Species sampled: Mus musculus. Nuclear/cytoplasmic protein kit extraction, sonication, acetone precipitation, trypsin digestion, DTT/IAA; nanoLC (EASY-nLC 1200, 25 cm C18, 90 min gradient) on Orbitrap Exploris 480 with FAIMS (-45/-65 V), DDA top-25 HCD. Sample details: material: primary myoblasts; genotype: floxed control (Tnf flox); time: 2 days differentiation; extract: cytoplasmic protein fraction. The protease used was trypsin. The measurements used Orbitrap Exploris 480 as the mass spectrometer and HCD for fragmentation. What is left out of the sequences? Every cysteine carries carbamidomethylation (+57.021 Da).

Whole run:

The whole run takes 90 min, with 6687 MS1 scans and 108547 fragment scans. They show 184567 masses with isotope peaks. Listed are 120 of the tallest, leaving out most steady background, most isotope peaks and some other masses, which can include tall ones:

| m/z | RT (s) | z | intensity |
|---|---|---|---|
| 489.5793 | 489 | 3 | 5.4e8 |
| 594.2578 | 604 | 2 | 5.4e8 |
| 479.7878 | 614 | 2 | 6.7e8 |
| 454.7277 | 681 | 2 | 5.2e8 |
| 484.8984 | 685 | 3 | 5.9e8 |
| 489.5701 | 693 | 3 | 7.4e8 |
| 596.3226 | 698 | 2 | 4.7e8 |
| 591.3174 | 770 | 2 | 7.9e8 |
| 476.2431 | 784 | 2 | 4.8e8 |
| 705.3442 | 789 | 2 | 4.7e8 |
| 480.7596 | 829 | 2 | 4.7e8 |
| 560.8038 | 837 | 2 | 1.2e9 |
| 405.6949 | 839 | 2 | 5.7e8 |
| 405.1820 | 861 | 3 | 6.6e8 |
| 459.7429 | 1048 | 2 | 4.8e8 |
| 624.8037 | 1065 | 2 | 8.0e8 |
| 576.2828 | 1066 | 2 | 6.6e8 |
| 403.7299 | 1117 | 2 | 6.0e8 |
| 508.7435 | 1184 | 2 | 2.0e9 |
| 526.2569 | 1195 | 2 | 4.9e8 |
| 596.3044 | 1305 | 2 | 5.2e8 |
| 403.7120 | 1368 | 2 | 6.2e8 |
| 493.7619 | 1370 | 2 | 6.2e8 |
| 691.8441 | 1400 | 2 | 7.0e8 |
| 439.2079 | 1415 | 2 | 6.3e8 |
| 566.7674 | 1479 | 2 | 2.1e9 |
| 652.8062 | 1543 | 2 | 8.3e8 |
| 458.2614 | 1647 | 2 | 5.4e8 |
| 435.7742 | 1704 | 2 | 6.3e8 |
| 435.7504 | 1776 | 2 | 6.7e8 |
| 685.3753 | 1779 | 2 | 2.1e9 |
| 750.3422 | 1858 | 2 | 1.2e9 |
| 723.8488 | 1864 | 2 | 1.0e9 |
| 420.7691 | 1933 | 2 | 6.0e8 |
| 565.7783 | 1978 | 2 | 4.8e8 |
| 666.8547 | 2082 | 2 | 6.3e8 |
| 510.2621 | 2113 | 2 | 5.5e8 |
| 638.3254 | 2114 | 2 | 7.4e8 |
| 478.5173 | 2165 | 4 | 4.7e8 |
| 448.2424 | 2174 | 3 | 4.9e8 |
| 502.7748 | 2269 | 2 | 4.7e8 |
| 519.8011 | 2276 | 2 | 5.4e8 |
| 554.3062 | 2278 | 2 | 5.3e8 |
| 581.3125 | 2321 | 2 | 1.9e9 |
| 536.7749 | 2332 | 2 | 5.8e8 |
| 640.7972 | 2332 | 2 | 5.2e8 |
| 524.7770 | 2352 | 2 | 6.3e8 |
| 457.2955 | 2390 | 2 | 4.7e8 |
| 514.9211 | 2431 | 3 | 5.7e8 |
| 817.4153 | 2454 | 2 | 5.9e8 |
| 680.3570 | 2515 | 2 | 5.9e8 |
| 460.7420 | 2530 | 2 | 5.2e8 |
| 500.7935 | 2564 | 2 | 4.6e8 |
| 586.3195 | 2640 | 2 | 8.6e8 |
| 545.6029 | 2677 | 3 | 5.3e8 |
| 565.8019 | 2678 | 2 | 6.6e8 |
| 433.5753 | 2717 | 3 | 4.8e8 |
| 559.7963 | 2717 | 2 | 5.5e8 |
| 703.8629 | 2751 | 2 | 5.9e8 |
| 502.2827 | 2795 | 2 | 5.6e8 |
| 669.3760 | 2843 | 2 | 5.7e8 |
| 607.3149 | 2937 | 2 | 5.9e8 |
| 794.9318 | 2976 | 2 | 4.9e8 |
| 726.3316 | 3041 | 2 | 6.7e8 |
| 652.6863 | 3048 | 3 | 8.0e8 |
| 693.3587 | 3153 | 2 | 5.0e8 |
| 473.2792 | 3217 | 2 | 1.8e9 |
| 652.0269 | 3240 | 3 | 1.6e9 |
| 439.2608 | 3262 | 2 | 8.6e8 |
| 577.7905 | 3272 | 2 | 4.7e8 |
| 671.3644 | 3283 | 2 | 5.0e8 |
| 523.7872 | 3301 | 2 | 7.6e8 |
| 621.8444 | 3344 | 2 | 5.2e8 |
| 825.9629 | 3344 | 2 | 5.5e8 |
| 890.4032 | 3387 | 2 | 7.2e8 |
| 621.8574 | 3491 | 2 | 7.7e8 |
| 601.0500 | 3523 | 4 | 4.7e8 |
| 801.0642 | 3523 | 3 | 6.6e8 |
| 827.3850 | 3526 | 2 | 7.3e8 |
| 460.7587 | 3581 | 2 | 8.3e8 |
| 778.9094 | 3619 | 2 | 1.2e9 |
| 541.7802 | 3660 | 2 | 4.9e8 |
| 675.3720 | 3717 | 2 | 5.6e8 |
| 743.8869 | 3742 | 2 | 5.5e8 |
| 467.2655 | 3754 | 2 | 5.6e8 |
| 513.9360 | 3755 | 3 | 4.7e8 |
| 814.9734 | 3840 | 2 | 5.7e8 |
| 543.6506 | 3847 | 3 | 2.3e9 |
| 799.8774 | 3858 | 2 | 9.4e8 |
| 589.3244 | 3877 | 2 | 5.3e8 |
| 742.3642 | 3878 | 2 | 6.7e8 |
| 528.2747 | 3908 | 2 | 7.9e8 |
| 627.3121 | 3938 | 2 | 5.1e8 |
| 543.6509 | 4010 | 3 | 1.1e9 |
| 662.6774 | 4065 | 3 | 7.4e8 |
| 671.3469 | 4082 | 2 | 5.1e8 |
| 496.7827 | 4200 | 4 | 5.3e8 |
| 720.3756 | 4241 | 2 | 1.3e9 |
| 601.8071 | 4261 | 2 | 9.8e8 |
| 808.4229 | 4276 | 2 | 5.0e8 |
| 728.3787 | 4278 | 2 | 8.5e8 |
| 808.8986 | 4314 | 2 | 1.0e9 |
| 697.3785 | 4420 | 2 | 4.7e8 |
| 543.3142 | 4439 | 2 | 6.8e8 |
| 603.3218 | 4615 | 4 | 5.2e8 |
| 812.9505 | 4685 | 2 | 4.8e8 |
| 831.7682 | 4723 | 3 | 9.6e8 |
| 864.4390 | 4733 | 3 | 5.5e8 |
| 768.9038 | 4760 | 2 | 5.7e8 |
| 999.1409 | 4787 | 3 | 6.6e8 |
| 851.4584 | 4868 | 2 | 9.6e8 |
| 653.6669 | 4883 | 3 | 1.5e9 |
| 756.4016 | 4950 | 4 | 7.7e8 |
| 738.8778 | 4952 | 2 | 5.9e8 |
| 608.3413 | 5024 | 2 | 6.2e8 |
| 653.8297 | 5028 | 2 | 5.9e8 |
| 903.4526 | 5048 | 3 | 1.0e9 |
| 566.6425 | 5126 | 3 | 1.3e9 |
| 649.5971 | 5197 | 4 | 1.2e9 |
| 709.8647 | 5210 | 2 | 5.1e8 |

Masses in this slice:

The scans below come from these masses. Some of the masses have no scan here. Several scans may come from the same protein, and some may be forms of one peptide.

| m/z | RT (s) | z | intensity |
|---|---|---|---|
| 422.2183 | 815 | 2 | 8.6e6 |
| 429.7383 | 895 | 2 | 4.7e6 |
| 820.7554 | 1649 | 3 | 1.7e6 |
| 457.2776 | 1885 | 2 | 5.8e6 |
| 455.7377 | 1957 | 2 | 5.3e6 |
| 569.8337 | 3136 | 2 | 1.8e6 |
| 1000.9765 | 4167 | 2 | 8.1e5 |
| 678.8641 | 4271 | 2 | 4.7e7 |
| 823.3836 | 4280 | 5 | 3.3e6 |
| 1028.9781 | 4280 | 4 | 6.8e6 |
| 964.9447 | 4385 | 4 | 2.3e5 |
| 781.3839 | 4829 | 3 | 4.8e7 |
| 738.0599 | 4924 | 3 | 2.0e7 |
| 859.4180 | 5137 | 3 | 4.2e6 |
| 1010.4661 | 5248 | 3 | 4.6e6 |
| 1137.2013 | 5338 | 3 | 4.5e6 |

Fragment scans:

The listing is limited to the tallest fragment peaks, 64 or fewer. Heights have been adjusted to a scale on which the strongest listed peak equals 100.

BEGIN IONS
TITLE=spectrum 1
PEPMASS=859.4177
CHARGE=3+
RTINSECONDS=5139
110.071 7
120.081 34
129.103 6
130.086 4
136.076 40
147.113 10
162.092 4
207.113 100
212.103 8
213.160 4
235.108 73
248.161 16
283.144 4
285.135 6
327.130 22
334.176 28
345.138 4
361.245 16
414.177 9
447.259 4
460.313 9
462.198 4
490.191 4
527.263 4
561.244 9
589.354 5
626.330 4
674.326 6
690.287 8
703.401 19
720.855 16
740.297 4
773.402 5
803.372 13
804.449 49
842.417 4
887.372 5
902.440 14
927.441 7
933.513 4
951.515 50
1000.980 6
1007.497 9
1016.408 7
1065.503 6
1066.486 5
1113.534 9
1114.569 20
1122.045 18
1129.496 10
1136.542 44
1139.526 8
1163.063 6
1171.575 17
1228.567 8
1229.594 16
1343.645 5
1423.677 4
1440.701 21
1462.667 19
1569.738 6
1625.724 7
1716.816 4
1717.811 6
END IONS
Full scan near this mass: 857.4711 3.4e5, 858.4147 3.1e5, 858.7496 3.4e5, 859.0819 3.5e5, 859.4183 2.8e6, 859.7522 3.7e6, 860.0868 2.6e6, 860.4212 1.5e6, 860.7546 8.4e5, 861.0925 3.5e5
Fragment matches: 147.113 is y1 +K | 248.161 is y2 +T | 361.245 is y3 +L | 460.313 is y4 +V | 589.354 is y5 +E | 703.401 is y6 +N | 804.449 is y7 +T | 951.515 is y8 +F | 1114.569 is y9 +Y | 1229.594 is y10 +D | 1343.645 is y11 +N | 1440.701 is y12 +P | 720.855 is y12++ | 1569.738 is y13 +E | 1716.816 is y14 +F | 927.441 is y15++ +H | 1000.980 is y16++ +F | 1065.503 is y17++ +E | 1122.045 is y18++ +L | 1171.575 is y19++ +V | 235.108 is b2 +SF | 334.176 is b3 +V | 447.259 is b4 +L | 1007.497 is b8 | 1136.542 is b9 +E | 674.326 is b11++ +PN | 1462.667 is b12 +D | 1625.724 is b13 +Y | 129.103 is y1-H2O | 130.086 is y1-NH3 | 933.513 is y8-H2O | 1423.677 is y12-NH3 | 1113.534 is y18-NH3++ | 1163.063 is y19-NH3++ | 842.417 is b7-H2O | 207.113 is a2 | 212.103 is internal-PN | 213.160 is internal-VL | 285.135 is internal-FH | 327.130 is internal-PND | 345.138 is internal-TNE | 414.177 is internal-EFH | 490.191 is internal-PNDY | 527.263 is internal-LEFH | 561.244 is internal-EFHF | 110.071 is H immonium | 120.081 is F immonium | 136.076 is Y immonium | 1717.811 is y14 iso1
Rank 1: SFVLEFHFEPNDYFTNEVLTK (99%)

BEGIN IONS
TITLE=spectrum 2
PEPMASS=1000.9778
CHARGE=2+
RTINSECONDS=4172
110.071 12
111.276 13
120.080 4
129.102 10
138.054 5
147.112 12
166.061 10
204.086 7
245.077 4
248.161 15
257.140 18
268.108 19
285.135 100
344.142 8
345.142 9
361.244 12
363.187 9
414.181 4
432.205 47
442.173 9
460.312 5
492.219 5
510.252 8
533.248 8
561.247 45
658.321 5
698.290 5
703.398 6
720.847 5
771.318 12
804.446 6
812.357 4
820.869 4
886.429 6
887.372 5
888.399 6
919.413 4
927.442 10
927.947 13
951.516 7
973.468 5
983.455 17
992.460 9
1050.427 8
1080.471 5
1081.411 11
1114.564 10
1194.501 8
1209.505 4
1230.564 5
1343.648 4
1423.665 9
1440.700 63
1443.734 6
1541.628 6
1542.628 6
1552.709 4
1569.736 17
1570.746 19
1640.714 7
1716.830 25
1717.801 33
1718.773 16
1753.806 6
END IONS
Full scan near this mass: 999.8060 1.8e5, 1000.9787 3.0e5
Against scan 1, this peptide measures about 575.29 Da lighter. Recurring here: scan 1's y8, y9, y11, y12, y12++, y13, y14 and y15++. Moved by the same mass: scan 1's b8 to 432.205 (b3 here), b9 to 561.247 (b4 here), b12 to 887.372 (b7 here), b13 to 1050.427 (b8 here).
Fragment matches: 147.112 is y1 +K | 248.161 is y2 +T | 361.244 is y3 +L | 460.312 is y4 +V | 703.398 is y6 +NE | 804.446 is y7 +T | 951.516 is y8 +F | 1114.564 is y9 +Y | 1343.648 is y11 +ND | 1440.700 is y12 +P | 720.847 is y12++ | 1569.736 is y13 +E | 1716.830 is y14 +F | 927.442 is y15++ +H | 285.135 is b2 +FH | 432.205 is b3 +F | 561.247 is b4 +E | 887.372 is b7 +PND | 1050.427 is b8 +Y | 1541.628 is b12 | 771.318 is b12++ | 1640.714 is b13 +V | 820.869 is b13++ | 1753.806 is b14 +L | 129.102 is y1-H2O | 1423.665 is y12-NH3 | 1552.709 is y13-NH3 | 698.290 is b11-NH3++ | 812.357 is b13-NH3++ | 919.413 is b15-NH3++ | 257.140 is a2 | 533.248 is a4 | 992.460 is parent-NH3++ | 345.142 is internal-TNE | 110.071 is H immonium | 120.080 is F immonium | 927.947 is y15++ iso1 | 1542.628 is b12 iso1 | 1570.746 is y13 iso1
Rank 1: FHFEPNDYFTNEVLTK (99%)

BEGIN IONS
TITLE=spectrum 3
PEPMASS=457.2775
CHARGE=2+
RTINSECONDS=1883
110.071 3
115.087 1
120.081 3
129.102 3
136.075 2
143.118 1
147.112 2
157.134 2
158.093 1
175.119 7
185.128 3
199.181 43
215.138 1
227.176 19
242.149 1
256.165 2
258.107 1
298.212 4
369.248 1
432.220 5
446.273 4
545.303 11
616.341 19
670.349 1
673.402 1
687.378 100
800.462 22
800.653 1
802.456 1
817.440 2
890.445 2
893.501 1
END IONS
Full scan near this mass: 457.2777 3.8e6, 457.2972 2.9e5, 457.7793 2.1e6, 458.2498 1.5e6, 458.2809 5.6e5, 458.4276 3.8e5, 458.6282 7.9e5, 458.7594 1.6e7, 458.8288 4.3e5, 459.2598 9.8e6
Fragment matches: 175.119 is y1 +R | 432.220 is y3 +QE | 545.303 is y4 +L | 616.341 is y5 +A | 687.378 is y6 +A | 800.462 is y7 +L | 227.176 is b2 +IL | 298.212 is b3 +A | 369.248 is b4 +A | 158.093 is y1-NH3 | 670.349 is y6-NH3 | 199.181 is a2 | 157.134 is internal-LA-CO | 185.128 is internal-LA | 242.149 is internal-LQ | 256.165 is internal-LAA | 258.107 is internal-QE
Rank 1: ILAALQER (99%)

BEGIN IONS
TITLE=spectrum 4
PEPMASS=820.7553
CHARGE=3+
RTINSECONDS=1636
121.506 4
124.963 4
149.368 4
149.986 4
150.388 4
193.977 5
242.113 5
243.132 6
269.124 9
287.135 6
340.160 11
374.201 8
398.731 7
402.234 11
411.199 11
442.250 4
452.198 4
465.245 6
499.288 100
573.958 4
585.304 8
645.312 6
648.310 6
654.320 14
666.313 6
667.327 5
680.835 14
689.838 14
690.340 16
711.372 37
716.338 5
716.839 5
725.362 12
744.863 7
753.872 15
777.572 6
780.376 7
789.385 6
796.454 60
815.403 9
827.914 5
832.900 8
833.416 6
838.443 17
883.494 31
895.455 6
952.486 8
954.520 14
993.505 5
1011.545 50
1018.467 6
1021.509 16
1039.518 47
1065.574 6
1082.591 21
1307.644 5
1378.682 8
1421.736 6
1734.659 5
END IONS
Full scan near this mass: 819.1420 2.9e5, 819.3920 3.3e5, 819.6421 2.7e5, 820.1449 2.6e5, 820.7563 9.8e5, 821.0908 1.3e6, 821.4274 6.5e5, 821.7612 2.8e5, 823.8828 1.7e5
Fragment matches: 402.234 is y4 | 499.288 is y5 +P | 796.454 is y8 +PSL | 398.731 is y8++ | 883.494 is y9 +S | 442.250 is y9++ | 954.520 is y10 +A | 1011.545 is y11 +G | 1082.591 is y12 +A | 1421.736 is y17 | 711.372 is y17++ | 374.201 is b4 | 585.304 is b7 +PGG | 838.443 is b10 +PGV | 895.455 is b11 +G | 952.486 is b12 +G | 1039.518 is b13 +S | 1307.644 is b17 | 654.320 is b17++ | 1378.682 is b18 +A | 689.838 is b18++ | 725.362 is b19++ +A | 753.872 is b20++ +G | 789.385 is b21++ +A | 832.900 is b22++ +S | 1065.574 is y12-NH3 | 1021.509 is b13-H2O | 645.312 is b17-H2O++ | 680.835 is b18-H2O++ | 716.839 is b19-NH3++ | 744.863 is b20-H2O++ | 780.376 is b21-H2O++ | 242.113 is internal-GSP | 269.124 is internal-GGPG | 287.135 is internal-AGAS | 340.160 is internal-PGGGA | 411.199 is internal-PGGGAA | 465.245 is internal-PGGPGV | 690.340 is b18++ iso1
Rank 1: KTGSPGGPGVGGSPGGGAAGASPSLPPSAK (90%)

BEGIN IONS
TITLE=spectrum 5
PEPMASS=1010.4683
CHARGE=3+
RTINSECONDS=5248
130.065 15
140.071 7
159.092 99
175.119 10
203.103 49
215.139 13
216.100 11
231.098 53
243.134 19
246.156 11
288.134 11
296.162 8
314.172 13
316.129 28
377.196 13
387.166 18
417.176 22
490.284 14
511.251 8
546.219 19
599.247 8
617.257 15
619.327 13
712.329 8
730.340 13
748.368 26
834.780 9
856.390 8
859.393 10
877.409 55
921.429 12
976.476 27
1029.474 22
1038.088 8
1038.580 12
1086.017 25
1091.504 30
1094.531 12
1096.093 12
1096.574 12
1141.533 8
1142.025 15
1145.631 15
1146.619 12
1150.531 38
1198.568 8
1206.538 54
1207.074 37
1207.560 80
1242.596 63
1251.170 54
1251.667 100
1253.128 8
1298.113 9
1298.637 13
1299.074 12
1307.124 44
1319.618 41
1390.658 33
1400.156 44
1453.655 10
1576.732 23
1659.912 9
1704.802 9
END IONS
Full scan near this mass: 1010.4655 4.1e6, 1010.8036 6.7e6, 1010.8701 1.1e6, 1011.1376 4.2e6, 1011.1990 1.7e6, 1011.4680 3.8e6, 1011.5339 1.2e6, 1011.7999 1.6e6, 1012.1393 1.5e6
Fragment matches: 175.119 is y1 +R | 246.156 is y2 +A | 377.196 is y3 +M | 490.284 is y4 +L | 619.327 is y5 +E | 748.368 is y6 +E | 877.409 is y7 +E | 976.476 is y8 +V | 1091.504 is y9 +D | 1206.538 is y10 +D | 1319.618 is y11 +L | 1390.658 is y12 +A | 1576.732 is y13 +W | 1704.802 is y14 +Q | 921.429 is y15++ +H | 1029.474 is y17++ +TD | 1086.017 is y18++ +L | 1150.531 is y19++ +E | 1207.074 is y20++ +L | 1242.596 is y21++ +A | 1307.124 is y22++ +E | 1400.156 is y23++ +W | 231.098 is b2 +TE | 417.176 is b3 +W | 546.219 is b4 +E | 617.257 is b5 +A | 730.340 is b6 +L | 859.393 is b7 +E | 1453.655 is b12 | 1141.533 is b19++ | 1142.025 is y19-NH3++ | 1198.568 is y20-NH3++ | 1298.113 is y22-H2O++ | 599.247 is b5-H2O | 712.329 is b6-H2O | 203.103 is a2 | 215.139 is internal-LT | 243.134 is internal-LE | 288.134 is internal-EW-CO | 296.162 is internal-EAL-H2O | 314.172 is internal-EAL | 316.129 is internal-EW | 387.166 is internal-WEA | 159.092 is W immonium
Rank 1: TEWEALELTDHQWALDDVEEELMAR (99%)

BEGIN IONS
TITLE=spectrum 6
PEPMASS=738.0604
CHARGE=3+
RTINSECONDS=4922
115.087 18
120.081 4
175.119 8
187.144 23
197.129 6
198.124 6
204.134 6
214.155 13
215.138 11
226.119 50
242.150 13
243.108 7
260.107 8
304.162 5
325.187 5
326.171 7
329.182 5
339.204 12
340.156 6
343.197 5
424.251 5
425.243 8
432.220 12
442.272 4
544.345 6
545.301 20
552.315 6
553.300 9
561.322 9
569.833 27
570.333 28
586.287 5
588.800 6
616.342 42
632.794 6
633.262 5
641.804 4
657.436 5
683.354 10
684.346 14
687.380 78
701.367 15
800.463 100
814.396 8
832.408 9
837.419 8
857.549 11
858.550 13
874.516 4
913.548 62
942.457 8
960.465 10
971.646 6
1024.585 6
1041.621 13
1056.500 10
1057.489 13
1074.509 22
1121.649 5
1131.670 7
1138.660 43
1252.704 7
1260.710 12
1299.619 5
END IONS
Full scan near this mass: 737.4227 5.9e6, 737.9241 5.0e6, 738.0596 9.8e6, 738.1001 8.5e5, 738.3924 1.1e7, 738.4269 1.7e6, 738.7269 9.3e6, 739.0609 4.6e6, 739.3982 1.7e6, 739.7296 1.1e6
Compared with scan 3, the neutral mass is about 1298.62 Da heavier. The peaks in common include that scan's y1, y3, y4, y5, y6 and y7.
Fragment matches: 175.119 is y1 +R | 304.162 is y2 +E | 432.220 is y3 +Q | 545.301 is y4 +L | 616.342 is y5 +A | 687.380 is y6 +A | 800.463 is y7 +L | 913.548 is y8 +I | 1138.660 is y10 +PQ | 569.833 is y10++ | 1252.704 is y11 +N | 242.150 is b2 +QL | 343.197 is b3 +T | 442.272 is b4 +V | 701.367 is b6 +QM | 832.408 is b7 +M | 960.465 is b8 +Q | 1074.509 is b9 +N | 1299.619 is b11 +PQ | 1024.585 is y9-NH3 | 561.322 is y10-NH3++ | 325.187 is b3-H2O | 326.171 is b3-NH3 | 424.251 is b4-H2O | 425.243 is b4-NH3 | 552.315 is b5-H2O | 553.300 is b5-NH3 | 683.354 is b6-H2O | 684.346 is b6-NH3 | 814.396 is b7-H2O | 942.457 is b8-H2O | 1056.500 is b9-H2O | 1057.489 is b9-NH3 | 214.155 is a2 | 187.144 is internal-LT-CO | 197.129 is internal-LT-H2O | 198.124 is internal-PQ-CO | 215.138 is internal-LT | 226.119 is internal-PQ | 243.108 is internal-QN | 260.107 is internal-QM | 329.182 is internal-TVQ | 339.204 is internal-PQI | 570.333 is y10++ iso1
Rank 1: QLTVQMMQNPQILAALQER (99%)

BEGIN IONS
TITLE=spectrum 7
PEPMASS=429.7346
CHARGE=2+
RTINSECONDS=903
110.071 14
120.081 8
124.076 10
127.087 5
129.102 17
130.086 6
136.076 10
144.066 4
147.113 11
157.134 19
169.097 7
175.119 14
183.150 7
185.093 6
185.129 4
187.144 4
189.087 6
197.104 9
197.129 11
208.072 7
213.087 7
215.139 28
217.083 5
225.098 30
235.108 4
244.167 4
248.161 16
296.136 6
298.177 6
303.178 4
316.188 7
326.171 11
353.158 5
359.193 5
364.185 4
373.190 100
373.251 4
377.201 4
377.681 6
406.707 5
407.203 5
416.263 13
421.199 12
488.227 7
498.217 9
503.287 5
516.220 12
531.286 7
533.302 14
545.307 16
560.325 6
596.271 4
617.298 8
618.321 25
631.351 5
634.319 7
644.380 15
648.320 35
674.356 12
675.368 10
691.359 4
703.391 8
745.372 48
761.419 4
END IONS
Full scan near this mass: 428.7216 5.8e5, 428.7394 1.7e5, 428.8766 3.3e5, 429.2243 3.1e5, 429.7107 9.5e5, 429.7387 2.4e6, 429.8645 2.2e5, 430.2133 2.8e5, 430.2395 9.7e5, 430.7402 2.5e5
Fragment matches: 147.113 is y1 +K | 248.161 is y2 +T | 377.201 is y3 +E | 648.320 is y6 +DGV | 745.372 is y7 +P | 373.190 is y7++ | 326.171 is b3 +LPD | 129.102 is y1-H2O | 130.086 is y1-NH3 | 359.193 is y3-H2O | 364.185 is y7-H2O++ | 183.150 is a2 | 298.177 is a3 | 498.217 is internal-PDGVE
Rank 1: LPDGVETK (99%)

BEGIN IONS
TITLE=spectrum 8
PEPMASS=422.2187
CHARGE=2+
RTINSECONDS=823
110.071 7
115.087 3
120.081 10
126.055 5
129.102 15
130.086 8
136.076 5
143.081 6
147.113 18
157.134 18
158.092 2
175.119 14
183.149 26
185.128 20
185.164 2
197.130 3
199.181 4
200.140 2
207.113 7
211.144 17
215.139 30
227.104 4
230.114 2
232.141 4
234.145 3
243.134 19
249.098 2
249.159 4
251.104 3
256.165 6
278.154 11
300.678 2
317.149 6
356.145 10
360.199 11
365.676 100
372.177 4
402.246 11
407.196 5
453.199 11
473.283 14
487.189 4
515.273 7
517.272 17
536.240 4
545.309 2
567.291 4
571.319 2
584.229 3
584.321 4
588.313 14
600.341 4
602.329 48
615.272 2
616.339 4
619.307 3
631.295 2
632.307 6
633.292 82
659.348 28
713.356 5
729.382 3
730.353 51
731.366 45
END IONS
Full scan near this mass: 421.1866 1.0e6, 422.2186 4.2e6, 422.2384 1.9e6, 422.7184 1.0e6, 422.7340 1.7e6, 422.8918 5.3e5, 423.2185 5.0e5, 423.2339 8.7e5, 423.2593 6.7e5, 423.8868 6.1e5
Fragment matches: 147.113 is y1 +K | 278.154 is y2 +M | 407.196 is y3 +E | 536.240 is y4 +E | 633.292 is y5 +P | 317.149 is y5++ | 365.676 is y6++ +P | 211.144 is b2 +IP | 129.102 is y1-H2O | 130.086 is y1-NH3 | 183.149 is a2 | 227.104 is internal-PE | 356.145 is internal-PEE | 453.199 is internal-PPEE | 487.189 is internal-PEEM
Rank 1: IPPEEMK (99%)

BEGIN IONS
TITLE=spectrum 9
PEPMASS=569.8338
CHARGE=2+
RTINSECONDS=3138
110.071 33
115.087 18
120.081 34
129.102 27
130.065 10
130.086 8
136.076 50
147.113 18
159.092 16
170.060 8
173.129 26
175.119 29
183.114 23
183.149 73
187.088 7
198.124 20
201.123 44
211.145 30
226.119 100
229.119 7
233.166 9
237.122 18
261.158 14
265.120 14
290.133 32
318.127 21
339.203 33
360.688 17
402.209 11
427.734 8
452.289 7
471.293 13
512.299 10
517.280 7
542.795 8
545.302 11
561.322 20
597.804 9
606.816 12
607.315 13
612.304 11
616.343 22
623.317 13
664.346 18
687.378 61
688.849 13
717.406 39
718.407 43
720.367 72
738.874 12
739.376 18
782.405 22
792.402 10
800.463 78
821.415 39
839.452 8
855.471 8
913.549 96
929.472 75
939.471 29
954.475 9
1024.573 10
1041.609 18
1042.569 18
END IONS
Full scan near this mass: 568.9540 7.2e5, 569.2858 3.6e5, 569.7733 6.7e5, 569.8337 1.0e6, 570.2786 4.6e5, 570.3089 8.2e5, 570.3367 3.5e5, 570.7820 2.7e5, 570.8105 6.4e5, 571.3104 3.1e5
Compared with scan 3, this peptide measures about 225.11 Da heavier. Recurring here: scan 3's y1, y4, y5, y6 and y7. Shifted by that mass: scan 3's b2 to 452.289 (b4 here).
Fragment matches: 175.119 is y1 +R | 545.302 is y4 +LQE | 616.343 is y5 +A | 687.378 is y6 +A | 800.463 is y7 +L | 913.549 is y8 +I | 1041.609 is y9 +Q | 226.119 is b2 +PQ | 339.203 is b3 +I | 452.289 is b4 +L | 1024.573 is y9-NH3 | 512.299 is y9-H2O++ | 198.124 is a2 | 561.322 is parent-NH3++
Rank 1: PQILAALQER (99%)

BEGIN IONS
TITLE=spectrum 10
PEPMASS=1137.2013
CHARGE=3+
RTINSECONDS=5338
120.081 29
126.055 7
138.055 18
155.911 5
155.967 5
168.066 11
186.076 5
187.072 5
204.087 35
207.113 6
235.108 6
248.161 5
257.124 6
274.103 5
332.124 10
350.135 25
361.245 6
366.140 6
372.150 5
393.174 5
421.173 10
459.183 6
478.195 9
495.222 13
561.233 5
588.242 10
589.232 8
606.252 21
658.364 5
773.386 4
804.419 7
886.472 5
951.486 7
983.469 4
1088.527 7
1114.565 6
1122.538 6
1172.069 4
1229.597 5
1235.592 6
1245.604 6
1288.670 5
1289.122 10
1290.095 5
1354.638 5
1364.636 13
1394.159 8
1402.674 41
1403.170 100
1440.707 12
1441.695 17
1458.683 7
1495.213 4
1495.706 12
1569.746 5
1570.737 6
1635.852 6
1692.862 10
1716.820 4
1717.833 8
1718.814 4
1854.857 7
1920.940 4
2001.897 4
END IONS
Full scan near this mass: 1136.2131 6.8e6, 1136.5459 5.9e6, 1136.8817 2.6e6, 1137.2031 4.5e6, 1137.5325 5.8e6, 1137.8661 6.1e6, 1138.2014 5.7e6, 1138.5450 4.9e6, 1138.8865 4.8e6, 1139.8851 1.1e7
Compared with scan 1, the neutral mass is about 833.35 Da heavier. Recurring here: scan 1's y2, y3, y10, y12, y13 and y14.
Fragment matches: 248.161 is y2 +TK | 361.245 is y3 +L | 1229.597 is y10 | 1440.707 is y12 +PN | 1569.746 is y13 +E | 1716.820 is y14 +F | 1402.674 is y23++ | 1495.213 is y25++ +GQ | 235.108 is b2 +FS | 350.135 is b3 +D | 421.173 is b4 +A | 478.195 is b5 +G | 606.252 is b6 +Q | 1394.159 is y23-NH3++ | 332.124 is b3-H2O | 588.242 is b6-H2O | 589.232 is b6-NH3 | 207.113 is a2 | 257.124 is internal-AGQ | 274.103 is internal-SDA | 372.150 is internal-DAGQ | 120.081 is F immonium | 1403.170 is y23++ iso1 | 1495.706 is y25++ iso1 | 1570.737 is y13 iso1 | 1717.833 is y14 iso1
Rank 1: FSDAGQPMSFVLEFHFEPNDYFTNEVLTK (90%)

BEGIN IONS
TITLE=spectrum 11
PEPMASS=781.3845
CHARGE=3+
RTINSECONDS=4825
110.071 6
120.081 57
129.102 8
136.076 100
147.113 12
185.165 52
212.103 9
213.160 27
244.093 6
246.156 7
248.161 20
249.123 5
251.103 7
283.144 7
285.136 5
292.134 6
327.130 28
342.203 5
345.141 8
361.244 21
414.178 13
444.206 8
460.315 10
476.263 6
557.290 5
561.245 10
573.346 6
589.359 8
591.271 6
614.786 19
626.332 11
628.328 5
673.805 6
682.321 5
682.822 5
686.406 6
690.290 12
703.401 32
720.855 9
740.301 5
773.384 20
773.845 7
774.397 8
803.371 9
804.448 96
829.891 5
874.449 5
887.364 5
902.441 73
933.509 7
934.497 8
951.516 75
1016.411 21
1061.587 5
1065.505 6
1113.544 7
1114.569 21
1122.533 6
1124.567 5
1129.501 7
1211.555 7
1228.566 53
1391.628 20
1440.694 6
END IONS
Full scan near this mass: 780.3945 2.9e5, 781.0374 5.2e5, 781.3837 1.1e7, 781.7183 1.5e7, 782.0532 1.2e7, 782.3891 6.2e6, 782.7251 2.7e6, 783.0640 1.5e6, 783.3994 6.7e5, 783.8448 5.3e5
Compared with scan 1, the neutral mass is about 234.10 Da lighter. The peaks in common include that scan's y5, y6, y7, y8, y9, y12, y12++ and y17++. Moved by the same mass: scan 1's b4 to 213.160 (b2 here), b9 to 902.441 (b7 here), b12 to 1228.566 (b10 here), b13 to 1391.628 (b11 here).
Fragment matches: 147.113 is y1 +K | 248.161 is y2 +T | 361.244 is y3 +L | 460.315 is y4 +V | 589.359 is y5 +E | 703.401 is y6 +N | 804.448 is y7 +T | 951.516 is y8 +F | 476.263 is y8++ | 1114.569 is y9 +Y | 1440.694 is y12 +PND | 720.855 is y12++ | 1065.505 is y17++ | 213.160 is b2 +VL | 342.203 is b3 +E | 626.332 is b5 +FH | 902.441 is b7 +FE | 1113.544 is b9 +PN | 1228.566 is b10 +D | 614.786 is b10++ | 1391.628 is b11 +Y | 129.102 is y1-H2O | 933.509 is y8-H2O | 934.497 is y8-NH3 | 185.165 is a2 | 874.449 is a7 | 212.103 is internal-PN | 244.093 is internal-NE | 249.123 is internal-FT | 285.136 is internal-FH | 327.130 is internal-PND | 345.141 is internal-TNE | 414.178 is internal-EFH | 444.206 is internal-TNEV | 561.245 is internal-EFHF | 110.071 is H immonium | 120.081 is F immonium | 136.076 is Y immonium
Rank 1: VLEFHFEPNDYFTNEVLTK (99%)

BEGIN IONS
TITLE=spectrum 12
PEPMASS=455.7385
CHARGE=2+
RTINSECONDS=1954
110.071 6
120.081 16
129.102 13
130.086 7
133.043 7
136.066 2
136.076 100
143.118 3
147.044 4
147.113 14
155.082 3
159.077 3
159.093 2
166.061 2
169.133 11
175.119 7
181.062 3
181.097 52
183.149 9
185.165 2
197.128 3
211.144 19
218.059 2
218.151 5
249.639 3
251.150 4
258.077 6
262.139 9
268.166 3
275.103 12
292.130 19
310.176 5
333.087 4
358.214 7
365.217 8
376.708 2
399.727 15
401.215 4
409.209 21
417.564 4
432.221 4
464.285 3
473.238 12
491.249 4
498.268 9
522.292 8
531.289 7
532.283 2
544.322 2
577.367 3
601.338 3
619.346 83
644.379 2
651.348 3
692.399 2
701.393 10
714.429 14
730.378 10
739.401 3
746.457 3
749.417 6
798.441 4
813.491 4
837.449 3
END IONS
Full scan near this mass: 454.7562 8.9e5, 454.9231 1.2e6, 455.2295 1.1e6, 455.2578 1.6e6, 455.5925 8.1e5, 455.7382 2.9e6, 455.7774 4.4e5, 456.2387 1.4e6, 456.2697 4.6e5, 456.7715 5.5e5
Fragment matches: 147.113 is y1 +K | 262.139 is y2 +D | 409.209 is y3 +F | 522.292 is y4 +L | 619.346 is y5 +P | 310.176 is y5++ | 292.130 is b2 +YQ | 129.102 is y1-H2O | 130.086 is y1-NH3 | 601.338 is y5-H2O | 730.378 is y6-NH3 | 275.103 is b2-NH3 | 183.149 is internal-PL-CO | 211.144 is internal-PL | 358.214 is internal-PLF | 473.238 is internal-PLFD | 120.081 is F immonium | 136.076 is Y immonium
Rank 1: YQPLFDK (99%)

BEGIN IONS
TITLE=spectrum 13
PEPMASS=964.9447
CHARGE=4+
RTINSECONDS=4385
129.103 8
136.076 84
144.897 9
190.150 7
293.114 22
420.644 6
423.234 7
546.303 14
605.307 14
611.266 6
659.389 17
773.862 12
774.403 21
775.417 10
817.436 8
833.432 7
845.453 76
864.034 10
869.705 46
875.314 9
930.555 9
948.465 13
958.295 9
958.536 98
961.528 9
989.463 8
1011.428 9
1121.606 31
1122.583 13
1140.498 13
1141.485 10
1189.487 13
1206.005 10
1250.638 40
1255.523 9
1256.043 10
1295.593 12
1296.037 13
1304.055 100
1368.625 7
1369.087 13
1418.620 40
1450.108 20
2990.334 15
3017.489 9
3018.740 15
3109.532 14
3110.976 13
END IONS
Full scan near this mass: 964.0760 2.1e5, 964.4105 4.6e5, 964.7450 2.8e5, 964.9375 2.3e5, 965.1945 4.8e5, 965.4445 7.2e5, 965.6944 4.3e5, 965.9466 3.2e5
Fragment matches: 605.307 is y5 | 833.432 is y7 +EV | 948.465 is y8 +D | 1418.620 is y12 | 773.862 is y13++ +K | 1011.428 is y16++ +CEW | 1140.498 is y18++ +EE | 1255.523 is y20++ +TE | 1304.055 is y21++ +P | 869.705 is y21+++ | 1450.108 is y23++ +YE | 546.303 is b4 | 659.389 is b5 +I | 774.403 is b6 +N(deam) | 845.453 is b7 +A | 423.234 is b7++ | 958.536 is b8 +I | 1121.606 is b9 +Y | 1250.638 is b10 +E | 129.103 is y1-H2O | 989.463 is b16-H2O++ | 293.114 is internal-YE | 136.076 is Y immonium
Rank 1: RFEIIN(deam)AIYEPTEEECEWKPDEEDEVSEELK (85%)

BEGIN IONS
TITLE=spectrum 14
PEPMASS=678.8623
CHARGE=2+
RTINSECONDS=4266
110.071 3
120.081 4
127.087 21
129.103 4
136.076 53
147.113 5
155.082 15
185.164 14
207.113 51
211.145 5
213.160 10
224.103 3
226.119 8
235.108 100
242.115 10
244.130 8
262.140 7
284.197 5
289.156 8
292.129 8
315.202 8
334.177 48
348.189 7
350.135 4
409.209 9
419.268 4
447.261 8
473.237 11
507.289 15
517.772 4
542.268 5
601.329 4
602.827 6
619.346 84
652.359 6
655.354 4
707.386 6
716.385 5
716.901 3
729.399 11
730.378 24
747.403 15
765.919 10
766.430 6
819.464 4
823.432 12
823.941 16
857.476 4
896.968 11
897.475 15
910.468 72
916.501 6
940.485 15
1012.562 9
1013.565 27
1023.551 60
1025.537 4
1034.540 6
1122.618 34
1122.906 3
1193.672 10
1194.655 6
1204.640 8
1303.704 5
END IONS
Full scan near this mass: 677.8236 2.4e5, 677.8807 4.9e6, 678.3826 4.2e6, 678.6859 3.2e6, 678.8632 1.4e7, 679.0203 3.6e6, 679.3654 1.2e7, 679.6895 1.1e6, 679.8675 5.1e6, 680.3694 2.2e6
Relative to scan 12, this peptide measures about 446.25 Da heavier. Shared peaks include that scan's y1, y2, y3 and y5.
Fragment matches: 147.113 is y1 +K | 262.140 is y2 +D | 409.209 is y3 +F | 619.346 is y5 +PL | 747.403 is y6 +Q | 910.468 is y7 +Y | 1023.551 is y8 +L | 1122.618 is y9 +V | 235.108 is b2 +YA | 334.177 is b3 +V | 447.261 is b4 +L | 129.103 is y1-H2O | 244.130 is y2-H2O | 601.329 is y5-H2O | 729.399 is y6-H2O | 730.378 is y6-NH3 | 207.113 is a2 | 419.268 is a4 | 185.164 is internal-VL-CO | 211.145 is internal-PL | 213.160 is internal-VL | 226.119 is internal-QP | 284.197 is internal-AVL | 292.129 is internal-YQ | 473.237 is internal-PLFD | 120.081 is F immonium | 136.076 is Y immonium
Rank 1: YAVLYQPLFDK (99%)
Probably co-isolated: GPSFDVQVGLHELLGHGSGK, 3+, precursor 678.69. Ions: 155.082 is b2 | 242.115 is b3 | 348.189 is y4 | 542.268 is y6 | 655.354 is y7 | 897.475 is y9 | 1034.540 is y10 | 1204.640 is y12

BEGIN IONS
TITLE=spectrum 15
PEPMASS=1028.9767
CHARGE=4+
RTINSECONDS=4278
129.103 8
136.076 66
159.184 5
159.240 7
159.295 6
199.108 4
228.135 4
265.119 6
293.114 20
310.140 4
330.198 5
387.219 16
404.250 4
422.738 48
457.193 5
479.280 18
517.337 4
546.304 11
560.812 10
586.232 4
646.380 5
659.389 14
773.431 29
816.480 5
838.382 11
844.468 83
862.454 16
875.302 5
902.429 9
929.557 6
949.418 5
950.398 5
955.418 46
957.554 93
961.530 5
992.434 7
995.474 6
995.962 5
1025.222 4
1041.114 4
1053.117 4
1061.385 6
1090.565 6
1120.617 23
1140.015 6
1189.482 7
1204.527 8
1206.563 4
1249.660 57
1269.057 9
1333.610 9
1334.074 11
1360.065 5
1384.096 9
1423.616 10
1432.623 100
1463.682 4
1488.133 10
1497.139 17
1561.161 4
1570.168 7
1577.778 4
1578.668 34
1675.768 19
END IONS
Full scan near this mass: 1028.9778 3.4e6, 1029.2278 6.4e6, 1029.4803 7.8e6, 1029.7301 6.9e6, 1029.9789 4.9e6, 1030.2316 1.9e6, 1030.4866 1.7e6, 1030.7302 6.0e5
Fragment matches: 404.250 is y3 +KEK | 517.337 is y4 +L | 646.380 is y5 +E | 862.454 is y7 +SE | 961.530 is y8 +V | 1090.565 is y9 +E | 1463.682 is y12 +EED | 1675.768 is y14 +PD | 838.382 is y14++ | 902.429 is y15++ +K | 995.474 is y16++ +W | 1140.015 is y18++ +CE | 1204.527 is y19++ +E | 1269.057 is y20++ +E | 1384.096 is y22++ +TE | 1432.623 is y23++ +P | 955.418 is y23+++ | 1497.139 is y24++ +E | 1578.668 is y25++ +Y | 546.304 is b4 | 659.389 is b5 +I | 330.198 is b5++ | 773.431 is b6 +N | 387.219 is b6++ | 844.468 is b7 +A | 422.738 is b7++ | 957.554 is b8 +I | 479.280 is b8++ | 1120.617 is b9 +Y | 560.812 is b9++ | 1249.660 is b10 +E | 129.103 is y1-H2O | 1423.616 is y23-H2O++ | 1488.133 is y24-H2O++ | 1570.168 is y25-NH3++ | 816.480 is a7 | 929.557 is a8 | 199.108 is internal-PT | 228.135 is internal-IN | 265.119 is internal-YE-CO | 293.114 is internal-YE | 457.193 is internal-EPTE | 136.076 is Y immonium
Rank 1: RFEIINAIYEPTEEECEWKPDEEDEVSEELKEK (99%)

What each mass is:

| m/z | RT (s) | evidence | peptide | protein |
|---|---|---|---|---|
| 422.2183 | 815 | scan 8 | IPPEEMK | Dync1li1 |
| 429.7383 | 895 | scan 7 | LPDGVETK | Hspb3 |
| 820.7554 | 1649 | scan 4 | KTGSPGGPGVGGSPGGGAAGASPSLPPSAK | Dync1li1 |
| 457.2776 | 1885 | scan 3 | ILAALQER | Nap1l1 |
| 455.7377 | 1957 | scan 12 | YQPLFDK | Nap1l1 (or a close relative) |
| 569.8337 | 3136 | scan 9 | PQILAALQER | Nap1l1 |
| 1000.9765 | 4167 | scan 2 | FHFEPNDYFTNEVLTK | Nap1l1 |
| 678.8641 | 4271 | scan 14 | YAVLYQPLFDK | Nap1l1 |
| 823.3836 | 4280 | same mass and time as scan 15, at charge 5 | RFEIINAIYEPTEEECEWKPDEEDEVSEELKEK | Nap1l1 |
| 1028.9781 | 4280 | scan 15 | RFEIINAIYEPTEEECEWKPDEEDEVSEELKEK | Nap1l1 |
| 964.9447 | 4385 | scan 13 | RFEIIN(deam)AIYEPTEEECEWKPDEEDEVSEELK | Nap1l1 |
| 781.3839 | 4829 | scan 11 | VLEFHFEPNDYFTNEVLTK | Nap1l1 |
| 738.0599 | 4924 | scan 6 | QLTVQMMQNPQILAALQER | Nap1l1 |
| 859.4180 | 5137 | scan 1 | SFVLEFHFEPNDYFTNEVLTK | Nap1l1 |
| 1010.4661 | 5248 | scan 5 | TEWEALELTDHQWALDDVEEELMAR | Emc3 |
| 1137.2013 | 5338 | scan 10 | FSDAGQPMSFVLEFHFEPNDYFTNEVLTK | Nap1l1 |

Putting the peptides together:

- Scans 1, 2, 3, 6, 9, 10, 11, 12, 13, 14 and 15: 11 peptides of Nucleosome assembly protein 1-like 1 (Nap1l1, P28656). These scans cover residues 37-55, 106-149 and 203-231 of its 391 residues. 1 of the peptides could also come from a close relative.
- Scans 4 and 8: 2 peptides of Cytoplasmic dynein 1 light intermediate chain 1 (Dync1li1, Q8R1Q8). These scans cover residues 178-184 and 455-484 of its 523 residues.